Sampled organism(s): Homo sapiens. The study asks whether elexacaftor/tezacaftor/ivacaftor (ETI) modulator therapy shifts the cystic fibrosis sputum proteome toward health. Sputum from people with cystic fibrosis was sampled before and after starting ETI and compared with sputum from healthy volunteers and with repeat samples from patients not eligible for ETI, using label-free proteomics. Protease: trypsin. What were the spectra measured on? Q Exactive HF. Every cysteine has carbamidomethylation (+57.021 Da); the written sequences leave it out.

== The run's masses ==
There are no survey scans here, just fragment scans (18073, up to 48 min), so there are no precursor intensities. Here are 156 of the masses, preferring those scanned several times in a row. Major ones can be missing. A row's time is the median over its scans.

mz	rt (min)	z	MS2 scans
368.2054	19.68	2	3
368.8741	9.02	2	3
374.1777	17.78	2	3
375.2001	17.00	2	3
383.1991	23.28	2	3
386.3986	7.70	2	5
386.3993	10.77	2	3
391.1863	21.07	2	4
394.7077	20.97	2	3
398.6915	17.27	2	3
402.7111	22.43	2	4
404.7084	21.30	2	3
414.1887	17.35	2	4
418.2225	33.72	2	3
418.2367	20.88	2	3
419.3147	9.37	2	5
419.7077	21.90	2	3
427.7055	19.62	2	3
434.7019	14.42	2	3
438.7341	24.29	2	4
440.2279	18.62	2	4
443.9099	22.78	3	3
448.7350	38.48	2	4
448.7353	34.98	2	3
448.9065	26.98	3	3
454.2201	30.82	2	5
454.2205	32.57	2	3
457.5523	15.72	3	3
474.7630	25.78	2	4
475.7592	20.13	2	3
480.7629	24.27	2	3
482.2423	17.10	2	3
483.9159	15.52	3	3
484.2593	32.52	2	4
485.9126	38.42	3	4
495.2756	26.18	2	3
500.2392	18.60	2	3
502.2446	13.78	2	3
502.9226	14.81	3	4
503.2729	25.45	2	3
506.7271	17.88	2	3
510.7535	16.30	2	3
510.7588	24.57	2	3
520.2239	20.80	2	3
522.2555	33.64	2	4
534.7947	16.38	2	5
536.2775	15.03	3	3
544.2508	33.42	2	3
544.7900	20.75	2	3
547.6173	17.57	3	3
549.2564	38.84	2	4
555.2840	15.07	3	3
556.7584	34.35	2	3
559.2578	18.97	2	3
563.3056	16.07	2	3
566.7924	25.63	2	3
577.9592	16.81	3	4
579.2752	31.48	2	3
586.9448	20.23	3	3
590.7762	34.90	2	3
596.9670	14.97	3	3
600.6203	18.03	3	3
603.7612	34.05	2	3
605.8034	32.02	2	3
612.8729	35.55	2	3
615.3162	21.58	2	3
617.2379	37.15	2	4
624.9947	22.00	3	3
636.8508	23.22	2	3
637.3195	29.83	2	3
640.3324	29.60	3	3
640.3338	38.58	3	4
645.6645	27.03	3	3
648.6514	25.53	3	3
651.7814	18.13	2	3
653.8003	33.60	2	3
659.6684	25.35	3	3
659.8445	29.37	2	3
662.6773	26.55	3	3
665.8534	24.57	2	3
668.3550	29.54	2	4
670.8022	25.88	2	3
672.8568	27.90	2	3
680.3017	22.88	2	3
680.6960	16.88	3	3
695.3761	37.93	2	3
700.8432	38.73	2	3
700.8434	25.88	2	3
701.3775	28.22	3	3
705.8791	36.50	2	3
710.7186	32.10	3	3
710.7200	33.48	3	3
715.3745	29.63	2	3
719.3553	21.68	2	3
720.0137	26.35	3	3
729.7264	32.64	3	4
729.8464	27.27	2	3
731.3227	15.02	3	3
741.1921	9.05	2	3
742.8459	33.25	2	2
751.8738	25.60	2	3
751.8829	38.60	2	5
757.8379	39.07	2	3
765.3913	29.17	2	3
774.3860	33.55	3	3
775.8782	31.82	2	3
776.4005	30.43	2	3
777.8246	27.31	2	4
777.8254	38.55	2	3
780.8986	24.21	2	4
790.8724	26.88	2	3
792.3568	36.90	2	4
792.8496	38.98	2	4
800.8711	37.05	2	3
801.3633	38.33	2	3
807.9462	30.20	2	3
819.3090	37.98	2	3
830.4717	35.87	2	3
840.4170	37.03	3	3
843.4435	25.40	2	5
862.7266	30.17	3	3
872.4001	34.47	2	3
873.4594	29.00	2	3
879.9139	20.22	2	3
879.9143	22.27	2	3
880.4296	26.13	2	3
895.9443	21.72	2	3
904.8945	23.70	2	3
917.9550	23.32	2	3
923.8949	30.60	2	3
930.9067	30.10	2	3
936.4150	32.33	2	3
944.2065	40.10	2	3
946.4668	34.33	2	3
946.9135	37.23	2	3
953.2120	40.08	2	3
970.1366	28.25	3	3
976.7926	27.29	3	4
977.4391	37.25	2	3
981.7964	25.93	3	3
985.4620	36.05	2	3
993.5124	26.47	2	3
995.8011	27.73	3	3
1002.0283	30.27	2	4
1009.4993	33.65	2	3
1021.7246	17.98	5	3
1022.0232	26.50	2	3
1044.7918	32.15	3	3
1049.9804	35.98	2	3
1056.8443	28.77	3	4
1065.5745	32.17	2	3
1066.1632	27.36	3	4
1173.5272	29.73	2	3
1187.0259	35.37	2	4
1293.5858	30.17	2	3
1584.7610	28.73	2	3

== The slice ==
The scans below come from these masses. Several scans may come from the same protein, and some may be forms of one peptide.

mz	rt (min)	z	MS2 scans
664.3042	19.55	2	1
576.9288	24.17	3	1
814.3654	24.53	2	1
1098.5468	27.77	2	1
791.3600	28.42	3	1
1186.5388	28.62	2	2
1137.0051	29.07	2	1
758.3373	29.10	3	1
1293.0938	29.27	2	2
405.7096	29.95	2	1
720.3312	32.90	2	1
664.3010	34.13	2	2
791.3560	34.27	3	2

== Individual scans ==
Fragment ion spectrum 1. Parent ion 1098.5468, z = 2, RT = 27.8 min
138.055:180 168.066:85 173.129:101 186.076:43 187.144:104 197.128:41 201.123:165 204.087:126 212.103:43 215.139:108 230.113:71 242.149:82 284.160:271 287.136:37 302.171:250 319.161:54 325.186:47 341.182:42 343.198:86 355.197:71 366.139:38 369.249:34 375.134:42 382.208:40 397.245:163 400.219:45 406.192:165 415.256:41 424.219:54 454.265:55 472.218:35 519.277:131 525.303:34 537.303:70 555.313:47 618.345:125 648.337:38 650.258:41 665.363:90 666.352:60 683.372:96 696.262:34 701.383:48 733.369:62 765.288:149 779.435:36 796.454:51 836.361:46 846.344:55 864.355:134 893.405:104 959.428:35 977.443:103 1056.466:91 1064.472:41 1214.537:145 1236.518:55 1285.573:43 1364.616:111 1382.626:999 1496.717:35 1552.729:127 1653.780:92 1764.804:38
What each peak is:
319.16  y3+
406.19  y4+
519.28  y5+
618.35  y6+
733.37  y7+
893.41  y8+
1056.47  y9+
1214.54  y11+
1285.57  y12+
1382.63  y13+
1552.73  y15+
1653.78  y16+
201.12  b2+
302.17  b3+
415.26  b4+
701.38  b7+
1364.62  y13-H2O+
1764.80  y17-NH3+
284.16  b3-H2O+
397.25  b4-H2O+
525.30  b5-H2O+
683.37  b7-H2O+
796.45  b8-H2O+
173.13  a2+
187.14  int(LT-CO)
197.13  int(LT-H2O)
212.10  int(QT-H2O)
215.14  int(LT)
230.11  int(QT)
242.15  int(LQ)
287.14  int(QTG)
325.19  int(TLQ-H2O)
343.20  int(TLQ)
375.13  int(CDV)
400.22  int(LQTG)
650.26  int(PAGTYC)
Peptide: SLTLQTGLPAGTYCDVISGDK
Chance of being right: 99%

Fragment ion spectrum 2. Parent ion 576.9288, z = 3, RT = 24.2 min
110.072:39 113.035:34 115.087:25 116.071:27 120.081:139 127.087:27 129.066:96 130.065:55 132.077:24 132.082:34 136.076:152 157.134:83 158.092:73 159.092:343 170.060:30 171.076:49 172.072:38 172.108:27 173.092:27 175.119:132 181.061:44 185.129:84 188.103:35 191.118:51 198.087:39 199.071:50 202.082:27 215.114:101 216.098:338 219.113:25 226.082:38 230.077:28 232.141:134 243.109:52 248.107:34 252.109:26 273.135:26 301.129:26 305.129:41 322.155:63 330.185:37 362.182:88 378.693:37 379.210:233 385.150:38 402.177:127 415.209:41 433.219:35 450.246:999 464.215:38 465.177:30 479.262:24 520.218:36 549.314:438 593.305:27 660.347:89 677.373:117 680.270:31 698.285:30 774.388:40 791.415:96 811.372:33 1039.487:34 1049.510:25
What each peak is:
175.12  y1+
232.14  y2+
379.21  y3+
450.25  y4+
549.31  y5+
677.37  y6+
791.42  y7+
1049.51  y10+
216.10  b2+
402.18  b3+
680.27  b5+
158.09  y1-NH3+
215.11  y2-NH3+
362.18  y3-NH3+
433.22  y4-NH3+
660.35  y6-NH3+
774.39  y7-NH3+
198.09  b2-H2O+
199.07  b2-NH3+
385.15  b3-NH3+
188.10  a2+
172.07  int(NG)
191.12  int(AF-CO)
202.08  int(SN)
219.11  int(AF)
230.08  int(DN)
243.11  int(NQ)
273.14  int(NW-CO)
301.13  int(NW)
465.18  int(WYD)
120.08  imm F
136.08  imm Y
159.09  imm W
Peptide: TNWYDNGSNQVAFGR
Chance of being right: 99%

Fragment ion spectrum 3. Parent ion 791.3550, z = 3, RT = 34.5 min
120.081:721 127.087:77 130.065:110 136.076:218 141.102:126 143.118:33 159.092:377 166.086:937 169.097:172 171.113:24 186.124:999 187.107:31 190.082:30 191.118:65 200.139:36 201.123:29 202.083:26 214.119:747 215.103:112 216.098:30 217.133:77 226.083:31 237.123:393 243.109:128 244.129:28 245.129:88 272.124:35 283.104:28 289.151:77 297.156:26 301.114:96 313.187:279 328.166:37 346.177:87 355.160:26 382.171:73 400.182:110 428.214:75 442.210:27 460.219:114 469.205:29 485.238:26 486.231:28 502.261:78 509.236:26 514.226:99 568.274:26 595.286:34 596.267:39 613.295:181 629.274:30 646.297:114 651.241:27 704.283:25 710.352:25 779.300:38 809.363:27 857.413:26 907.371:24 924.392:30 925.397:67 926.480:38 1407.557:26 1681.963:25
What each peak is:
166.09  y1+
237.12  y2+
214.12  b2+
313.19  b3+
428.21  b4+
485.24  b5+
613.30  b6+
710.35  b7+
857.41  b8+
595.29  b6-H2O+
596.27  b6-NH3+
186.12  a2+
143.12  int(VA-CO)
171.11  int(VA)
187.11  int(VD-CO)
202.08  int(SN)
215.10  int(VD)
216.10  int(TN)
217.13  int(PF-CO)
243.11  int(NQ)
245.13  int(PF)
272.12  int(VDG)
301.11  int(DGQ)
328.17  int(PFT-H2O)
346.18  int(PFT)
400.18  int(VDGQ)
460.22  int(PFTN)
646.30  int(PFTNW)
809.36  int(PFTNWY)
120.08  imm F
136.08  imm Y
159.09  imm W
Peptide: NVVDGQPFTNWYDNGSNQVAF
Chance of being right: 90%

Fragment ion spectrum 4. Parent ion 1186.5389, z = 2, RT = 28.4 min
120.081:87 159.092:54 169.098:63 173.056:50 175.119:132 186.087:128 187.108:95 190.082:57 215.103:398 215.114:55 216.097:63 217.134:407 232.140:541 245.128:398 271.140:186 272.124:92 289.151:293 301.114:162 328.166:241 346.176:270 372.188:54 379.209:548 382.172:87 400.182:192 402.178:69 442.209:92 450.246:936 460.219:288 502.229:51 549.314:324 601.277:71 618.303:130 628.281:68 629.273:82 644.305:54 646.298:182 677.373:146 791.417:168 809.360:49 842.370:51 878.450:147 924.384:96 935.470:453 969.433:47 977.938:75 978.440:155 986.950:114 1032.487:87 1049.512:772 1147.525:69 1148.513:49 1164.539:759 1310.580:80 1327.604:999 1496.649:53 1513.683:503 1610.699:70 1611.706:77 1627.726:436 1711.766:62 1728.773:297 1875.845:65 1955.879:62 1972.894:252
Against scan 2, the neutral mass is about 643.30 Da heavier. Recurring here: scan 2's y1+, y2+, y3+, y4+, y5+, y6+, y7+ and y10+.
What each peak is:
175.12  y1+
232.14  y2+
379.21  y3+
450.25  y4+
549.31  y5+
677.37  y6+
791.42  y7+
878.45  y8+
935.47  y9+
1049.51  y10+
1164.54  y11+
1327.60  y12+
1513.68  y13+
1627.73  y14+
1728.77  y15+
1875.85  y16+
1972.89  y17+
986.95  y17++
215.10  b2+
272.12  b3+
400.18  b4+
644.31  b6+
215.11  y2-NH3+
1032.49  y10-NH3+
1310.58  y12-NH3+
1496.65  y13-NH3+
1610.70  y14-NH3+
1955.88  y17-NH3+
977.94  y17-H2O++
978.44  y17-NH3++
382.17  b4-H2O+
842.37  b8-NH3+
187.11  a2+
372.19  a4+
173.06  int(DG)
186.09  int(GQ)
216.10  int(TN)
217.13  int(PF-CO)
245.13  int(PF)
301.11  int(DGQ)
328.17  int(PFT-H2O)
346.18  int(PFT)
402.18  int(TNW)
460.22  int(PFTN)
646.30  int(PFTNW)
809.36  int(PFTNWY)
120.08  imm F
159.09  imm W
1611.71  y14-NH3+ isotope
Peptide: VDGQPFTNWYDNGSNQVAFGR
Chance of being right: 99%

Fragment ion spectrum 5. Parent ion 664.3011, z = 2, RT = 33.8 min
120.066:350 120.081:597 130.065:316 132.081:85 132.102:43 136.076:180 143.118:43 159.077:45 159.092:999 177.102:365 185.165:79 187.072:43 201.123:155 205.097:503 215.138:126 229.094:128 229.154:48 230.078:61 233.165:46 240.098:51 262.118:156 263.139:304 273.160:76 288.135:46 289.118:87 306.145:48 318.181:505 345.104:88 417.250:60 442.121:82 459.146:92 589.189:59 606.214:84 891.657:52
What each peak is:
120.07  y1+
306.15  y2+
205.10  b2+
318.18  b3+
417.25  b4+
288.14  y2-H2O+
177.10  a2+
229.09  int(NN)
230.08  int(ND)
262.12  int(FN)
345.10  int(NDD)
459.15  int(NNDD)
120.08  imm F
159.09  imm W
Peptide: GFIVFNNDDWT
Chance of being right: 99%

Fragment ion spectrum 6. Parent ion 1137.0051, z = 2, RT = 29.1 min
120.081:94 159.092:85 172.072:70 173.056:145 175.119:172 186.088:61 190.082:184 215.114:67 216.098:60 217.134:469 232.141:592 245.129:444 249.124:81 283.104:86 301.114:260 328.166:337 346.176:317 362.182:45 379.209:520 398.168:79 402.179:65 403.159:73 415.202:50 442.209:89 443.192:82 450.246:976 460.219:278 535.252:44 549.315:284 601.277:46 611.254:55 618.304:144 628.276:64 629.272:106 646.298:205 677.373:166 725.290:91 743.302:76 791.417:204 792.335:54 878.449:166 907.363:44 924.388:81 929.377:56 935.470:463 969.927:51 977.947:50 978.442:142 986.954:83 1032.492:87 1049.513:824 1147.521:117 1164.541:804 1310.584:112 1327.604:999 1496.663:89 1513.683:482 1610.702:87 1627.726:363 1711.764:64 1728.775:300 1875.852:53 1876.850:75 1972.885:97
Relative to scan 4, this peptide measures about 99.07 Da lighter. Shared peaks include scan 4's y11+, y12+, y13+, y14+, y15+, y16+, y17+ and y17++. Moved by the same mass: that scan's b3+ to 173.06 (b2+ here), b4+ to 301.11 (b3+ here).
What each peak is:
175.12  y1+
232.14  y2+
379.21  y3+
450.25  y4+
549.32  y5+
677.37  y6+
791.42  y7+
878.45  y8+
935.47  y9+
1049.51  y10+
1164.54  y11+
1327.60  y12+
1513.68  y13+
1627.73  y14+
1728.78  y15+
1875.85  y16+
1972.89  y17+
986.95  y17++
173.06  b2+
301.11  b3+
398.17  b4+
215.11  y2-NH3+
362.18  y3-NH3+
1032.49  y10-NH3+
1147.52  y11-NH3+
1310.58  y12-NH3+
1496.66  y13-NH3+
1610.70  y14-NH3+
977.95  y17-H2O++
978.44  y17-NH3++
283.10  b3-H2O+
628.28  b6-H2O+
743.30  b7-NH3+
929.38  b8-NH3+
172.07  int(NG)
186.09  int(GQ)
216.10  int(TN)
217.13  int(PF-CO)
245.13  int(PF)
249.12  int(FT)
328.17  int(PFT-H2O)
346.18  int(PFT)
402.18  int(TNW)
460.22  int(PFTN)
646.30  int(PFTNW)
120.08  imm F
159.09  imm W
1876.85  y16+ isotope
Peptide: DGQPFTNWYDNGSNQVAFGR
Chance of being right: 99%

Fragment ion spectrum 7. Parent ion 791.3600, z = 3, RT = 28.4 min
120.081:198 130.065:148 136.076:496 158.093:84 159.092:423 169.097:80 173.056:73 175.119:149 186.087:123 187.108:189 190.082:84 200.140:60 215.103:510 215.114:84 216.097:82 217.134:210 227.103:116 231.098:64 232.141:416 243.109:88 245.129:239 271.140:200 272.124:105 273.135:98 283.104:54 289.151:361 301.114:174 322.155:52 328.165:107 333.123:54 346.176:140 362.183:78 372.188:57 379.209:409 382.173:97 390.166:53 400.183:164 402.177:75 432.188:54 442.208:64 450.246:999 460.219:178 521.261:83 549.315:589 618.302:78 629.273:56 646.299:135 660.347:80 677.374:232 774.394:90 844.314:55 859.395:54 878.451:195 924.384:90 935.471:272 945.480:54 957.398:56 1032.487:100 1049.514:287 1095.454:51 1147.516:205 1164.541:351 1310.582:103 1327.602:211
The same neutral mass as scan 4, in a different charge state and at about the same time. The peaks in common include scan 4's y4+, y5+, y6+, y8+, y9+, y10+, y11+ and y12+.
What each peak is:
175.12  y1+
232.14  y2+
379.21  y3+
450.25  y4+
549.32  y5+
677.37  y6+
878.45  y8+
935.47  y9+
1049.51  y10+
1164.54  y11+
1327.60  y12+
215.10  b2+
272.12  b3+
400.18  b4+
859.40  b8+
158.09  y1-NH3+
215.11  y2-NH3+
362.18  y3-NH3+
660.35  y6-NH3+
774.39  y7-NH3+
1032.49  y10-NH3+
1147.52  y11-NH3+
1310.58  y12-NH3+
382.17  b4-H2O+
187.11  a2+
372.19  a4+
173.06  int(DG)
186.09  int(GQ)
216.10  int(TN)
217.13  int(PF-CO)
243.11  int(NQ)
245.13  int(PF)
301.11  int(DGQ)
328.17  int(PFT-H2O)
346.18  int(PFT)
402.18  int(TNW)
460.22  int(PFTN)
646.30  int(PFTNW)
120.08  imm F
136.08  imm Y
159.09  imm W
Peptide: VDGQPFTNWYDNGSNQVAFGR
Chance of being right: 99%

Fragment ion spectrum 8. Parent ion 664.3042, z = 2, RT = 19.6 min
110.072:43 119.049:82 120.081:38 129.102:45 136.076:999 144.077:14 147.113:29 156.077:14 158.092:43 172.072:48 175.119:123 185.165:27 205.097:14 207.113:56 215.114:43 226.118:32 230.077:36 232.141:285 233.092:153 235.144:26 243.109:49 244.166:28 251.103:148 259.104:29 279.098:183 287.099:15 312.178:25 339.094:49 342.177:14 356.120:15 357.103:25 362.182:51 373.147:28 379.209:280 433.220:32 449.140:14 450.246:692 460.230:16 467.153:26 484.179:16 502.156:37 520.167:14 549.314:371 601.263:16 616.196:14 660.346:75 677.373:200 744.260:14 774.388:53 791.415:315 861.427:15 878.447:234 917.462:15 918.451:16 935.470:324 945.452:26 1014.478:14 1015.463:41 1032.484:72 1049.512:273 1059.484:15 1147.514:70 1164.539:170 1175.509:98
Against scan 2, the neutral mass is about 401.17 Da lighter. Recurring here: that scan's y1+, y2+, y3+, y4+, y5+, y6+, y7+ and y10+. Shifted by that mass: that scan's b5+ to 279.10 (b2+ here).
What each peak is:
175.12  y1+
232.14  y2+
379.21  y3+
450.25  y4+
549.31  y5+
677.37  y6+
791.42  y7+
878.45  y8+
935.47  y9+
1049.51  y10+
1164.54  y11+
279.10  b2+
158.09  y1-NH3+
215.11  y2-NH3+
362.18  y3-NH3+
433.22  y4-NH3+
660.35  y6-NH3+
774.39  y7-NH3+
861.43  y8-NH3+
917.46  y9-H2O+
918.45  y9-NH3+
1032.48  y10-NH3+
1147.51  y11-NH3+
520.17  b5-NH3+
251.10  a2+
144.08  int(NG-CO)
172.07  int(NG)
205.10  int(FG)
230.08  int(DN)
243.11  int(NQ)
259.10  int(NGS)
287.10  int(DNG)
342.18  int(NQV)
373.15  int(NGSN)
120.08  imm F
136.08  imm Y
Peptide: YDNGSNQVAFGR
Chance of being right: 99%

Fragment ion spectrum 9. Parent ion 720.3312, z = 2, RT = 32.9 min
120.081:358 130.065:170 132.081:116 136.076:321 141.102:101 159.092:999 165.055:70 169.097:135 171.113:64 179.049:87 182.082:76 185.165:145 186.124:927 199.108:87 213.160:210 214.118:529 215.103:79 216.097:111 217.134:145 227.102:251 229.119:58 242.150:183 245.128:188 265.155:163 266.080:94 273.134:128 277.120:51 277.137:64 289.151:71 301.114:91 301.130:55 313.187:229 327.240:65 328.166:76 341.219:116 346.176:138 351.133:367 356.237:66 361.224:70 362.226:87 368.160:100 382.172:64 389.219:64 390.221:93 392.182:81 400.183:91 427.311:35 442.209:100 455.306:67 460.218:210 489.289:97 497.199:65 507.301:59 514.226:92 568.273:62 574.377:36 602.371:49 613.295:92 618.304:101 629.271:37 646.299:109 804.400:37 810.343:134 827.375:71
Compared with scan 3, this peptide measures about 932.40 Da lighter. Shared peaks include scan 3's b2+, b3+ and b6+.
What each peak is:
182.08  y1+
368.16  y2+
827.38  y6+
214.12  b2+
313.19  b3+
613.30  b6+
810.34  y6-NH3+
186.12  a2+
215.10  int(VD)
216.10  int(TN)
217.13  int(PF-CO)
245.13  int(PF)
273.13  int(NW-CO)
301.11  int(DGQ)
301.13  int(NW)
328.17  int(PFT-H2O)
346.18  int(PFT)
400.18  int(VDGQ)
460.22  int(PFTN)
646.30  int(PFTNW)
120.08  imm F
136.08  imm Y
159.09  imm W
Peptide: NVVDGQPFTNWY
Chance of being right: 60%

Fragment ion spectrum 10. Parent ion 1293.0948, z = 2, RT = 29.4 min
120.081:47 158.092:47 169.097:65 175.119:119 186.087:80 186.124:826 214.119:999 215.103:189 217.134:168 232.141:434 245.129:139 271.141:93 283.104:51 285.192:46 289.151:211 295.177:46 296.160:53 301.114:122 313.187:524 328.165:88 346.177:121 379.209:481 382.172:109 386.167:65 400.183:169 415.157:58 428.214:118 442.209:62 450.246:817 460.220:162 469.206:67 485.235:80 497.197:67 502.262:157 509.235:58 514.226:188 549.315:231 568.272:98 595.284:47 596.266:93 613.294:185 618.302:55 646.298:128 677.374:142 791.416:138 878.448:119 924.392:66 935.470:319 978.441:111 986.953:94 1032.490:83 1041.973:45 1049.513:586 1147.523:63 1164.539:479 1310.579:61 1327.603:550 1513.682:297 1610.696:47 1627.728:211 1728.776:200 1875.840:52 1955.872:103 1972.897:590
Relative to scan 4, this peptide measures about 213.11 Da heavier. Recurring here: that scan's y11+, y12+, y13+, y14+, y15+, y16+, y17+ and y17++. Shifted by that mass: scan 4's b2+ to 428.21 (b4+ here), b3+ to 485.24 (b5+ here), b4+ to 613.29 (b6+ here).
What each peak is:
175.12  y1+
232.14  y2+
379.21  y3+
450.25  y4+
549.32  y5+
677.37  y6+
791.42  y7+
878.45  y8+
935.47  y9+
1049.51  y10+
1164.54  y11+
1327.60  y12+
1513.68  y13+
1627.73  y14+
1728.78  y15+
1875.84  y16+
1972.90  y17+
986.95  y17++
214.12  b2+
313.19  b3+
428.21  b4+
485.24  b5+
613.29  b6+
158.09  y1-NH3+
1032.49  y10-NH3+
1147.52  y11-NH3+
1310.58  y12-NH3+
1610.70  y14-NH3+
1955.87  y17-NH3+
978.44  y17-NH3++
1041.97  y18-H2O++
295.18  b3-H2O+
296.16  b3-NH3+
595.28  b6-H2O+
596.27  b6-NH3+
186.12  a2+
285.19  a3+
186.09  int(GQ)
215.10  int(VD)
217.13  int(PF-CO)
245.13  int(PF)
301.11  int(DGQ)
328.17  int(PFT-H2O)
346.18  int(PFT)
400.18  int(VDGQ)
460.22  int(PFTN)
646.30  int(PFTNW)
120.08  imm F
Peptide: NVVDGQPFTNWYDNGSNQVAFGR
Chance of being right: 99%

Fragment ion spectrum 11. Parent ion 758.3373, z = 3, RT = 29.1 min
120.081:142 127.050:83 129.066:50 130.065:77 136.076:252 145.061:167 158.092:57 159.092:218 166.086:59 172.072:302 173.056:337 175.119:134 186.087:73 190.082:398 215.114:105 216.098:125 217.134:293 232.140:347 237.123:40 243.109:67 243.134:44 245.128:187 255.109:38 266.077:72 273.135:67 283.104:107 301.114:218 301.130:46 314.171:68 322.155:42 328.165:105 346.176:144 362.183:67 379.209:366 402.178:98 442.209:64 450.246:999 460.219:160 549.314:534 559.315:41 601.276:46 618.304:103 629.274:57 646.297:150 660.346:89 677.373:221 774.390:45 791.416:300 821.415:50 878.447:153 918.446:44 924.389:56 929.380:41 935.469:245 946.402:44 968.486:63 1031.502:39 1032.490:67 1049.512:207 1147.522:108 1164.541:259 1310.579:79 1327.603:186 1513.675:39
The same neutral mass as scan 6, in a different charge state and at about the same time. The peaks in common include that scan's y6+, y7+, y8+, y9+, y10+, y11+, y12+ and y13+.
What each peak is:
175.12  y1+
232.14  y2+
379.21  y3+
450.25  y4+
549.31  y5+
677.37  y6+
791.42  y7+
878.45  y8+
935.47  y9+
1049.51  y10+
1164.54  y11+
1327.60  y12+
1513.68  y13+
173.06  b2+
301.11  b3+
946.40  b8+
158.09  y1-NH3+
215.11  y2-NH3+
362.18  y3-NH3+
660.35  y6-NH3+
774.39  y7-NH3+
918.45  y9-NH3+
1031.50  y10-H2O+
1032.49  y10-NH3+
1147.52  y11-NH3+
1310.58  y12-NH3+
283.10  b3-H2O+
929.38  b8-NH3+
145.06  a2+
172.07  int(NG)
186.09  int(GQ)
216.10  int(TN)
217.13  int(PF-CO)
243.11  int(NQ)
245.13  int(PF)
273.14  int(NW-CO)
301.13  int(NW)
328.17  int(PFT-H2O)
346.18  int(PFT)
402.18  int(TNW)
460.22  int(PFTN)
646.30  int(PFTNW)
120.08  imm F
136.08  imm Y
159.09  imm W
Peptide: DGQPFTNWYDNGSNQVAFGR
Chance of being right: 99%

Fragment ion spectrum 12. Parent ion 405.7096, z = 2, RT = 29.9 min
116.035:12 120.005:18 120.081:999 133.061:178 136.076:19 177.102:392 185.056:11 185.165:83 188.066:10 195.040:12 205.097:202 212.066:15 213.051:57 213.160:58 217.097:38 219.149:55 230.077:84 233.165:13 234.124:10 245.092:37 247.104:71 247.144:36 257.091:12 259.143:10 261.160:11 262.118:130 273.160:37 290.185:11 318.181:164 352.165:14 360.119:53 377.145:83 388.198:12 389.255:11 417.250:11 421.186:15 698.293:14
Compared with scan 5, the neutral mass is about 517.18 Da lighter. Recurring here: scan 5's b2+, b3+ and b4+.
What each peak is:
133.06  y1+
247.10  y2+
205.10  b2+
318.18  b3+
417.25  b4+
116.04  y1-NH3+
230.08  y2-NH3+
377.15  y3-NH3+
177.10  a2+
290.19  a3+
389.26  a4+
185.17  int(IV-CO)
213.16  int(IV)
219.15  int(VF-CO)
233.17  int(FI-CO)
234.12  int(FN-CO)
247.14  int(VF)
261.16  int(FI)
262.12  int(FN)
120.08  imm F
Peptide: GFIVFNN
Chance of being right: 98%

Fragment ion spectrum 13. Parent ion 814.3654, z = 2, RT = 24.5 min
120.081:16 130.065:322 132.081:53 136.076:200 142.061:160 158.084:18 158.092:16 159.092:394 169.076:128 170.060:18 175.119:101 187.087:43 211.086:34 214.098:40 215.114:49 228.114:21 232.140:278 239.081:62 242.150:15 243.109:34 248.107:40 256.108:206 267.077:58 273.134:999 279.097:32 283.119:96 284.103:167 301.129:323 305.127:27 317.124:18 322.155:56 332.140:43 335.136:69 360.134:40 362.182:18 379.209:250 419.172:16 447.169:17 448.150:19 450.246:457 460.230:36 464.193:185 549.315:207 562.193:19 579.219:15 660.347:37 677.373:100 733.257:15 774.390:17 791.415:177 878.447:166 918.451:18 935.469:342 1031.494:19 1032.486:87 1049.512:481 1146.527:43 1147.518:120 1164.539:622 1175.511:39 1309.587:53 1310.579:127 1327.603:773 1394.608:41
Against scan 2, the neutral mass is about 101.05 Da lighter. Recurring here: that scan's y1+, y2+, y3+, y4+, y5+, y6+, y7+ and y10+. Moved by the same mass: that scan's b3+ to 301.13 (b2+ here), b5+ to 579.22 (b4+ here).
What each peak is:
175.12  y1+
232.14  y2+
379.21  y3+
450.25  y4+
549.32  y5+
677.37  y6+
791.42  y7+
878.45  y8+
935.47  y9+
1049.51  y10+
1164.54  y11+
1327.60  y12+
301.13  b2+
464.19  b3+
579.22  b4+
158.09  y1-NH3+
215.11  y2-NH3+
362.18  y3-NH3+
660.35  y6-NH3+
774.39  y7-NH3+
1031.49  y10-H2O+
1032.49  y10-NH3+
1146.53  y11-H2O+
1147.52  y11-NH3+
1309.59  y12-H2O+
1310.58  y12-NH3+
283.12  b2-H2O+
284.10  b2-NH3+
447.17  b3-NH3+
562.19  b4-NH3+
733.26  b6-NH3+
273.13  a2+
243.11  int(NQ)
279.10  int(YD)
120.08  imm F
136.08  imm Y
159.09  imm W
Peptide: NWYDNGSNQVAFGR
Chance of being right: 99%

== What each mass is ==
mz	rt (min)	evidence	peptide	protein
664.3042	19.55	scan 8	YDNGSNQVAFGR	AMY1A (or a close relative)
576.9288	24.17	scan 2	TNWYDNGSNQVAFGR	AMY1A (or a close relative)
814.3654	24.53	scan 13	NWYDNGSNQVAFGR	AMY1A (or a close relative)
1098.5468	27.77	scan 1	SLTLQTGLPAGTYCDVISGDK	AMY1A (or a close relative)
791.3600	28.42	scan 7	VDGQPFTNWYDNGSNQVAFGR	AMY1A (or a close relative)
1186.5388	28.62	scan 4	VDGQPFTNWYDNGSNQVAFGR	AMY1A (or a close relative)
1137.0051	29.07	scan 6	DGQPFTNWYDNGSNQVAFGR	AMY1A (or a close relative)
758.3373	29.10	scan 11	DGQPFTNWYDNGSNQVAFGR	AMY1A (or a close relative)
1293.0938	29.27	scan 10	NVVDGQPFTNWYDNGSNQVAFGR	AMY1A (or a close relative)
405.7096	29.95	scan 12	GFIVFNN	AMY1A (or a close relative)
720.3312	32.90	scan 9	NVVDGQPFTNWY (uncertain)	AMY1A (or a close relative), if the peptide is right
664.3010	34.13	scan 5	GFIVFNNDDWT	AMY1A (or a close relative)
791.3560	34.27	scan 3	NVVDGQPFTNWYDNGSNQVAF	AMY1A (or a close relative)

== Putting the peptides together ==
- Scans 1, 2, 3, 4, 5, 6, 7, 8, 10, 11, 12 and 13: 10 peptides of Alpha-amylase 1A (AMY1A, P0DUB6). These scans cover residues 414-436, 440-450 and 452-472 of its 511 residues. Each could also come from a close relative. Scan 9 may belong here too.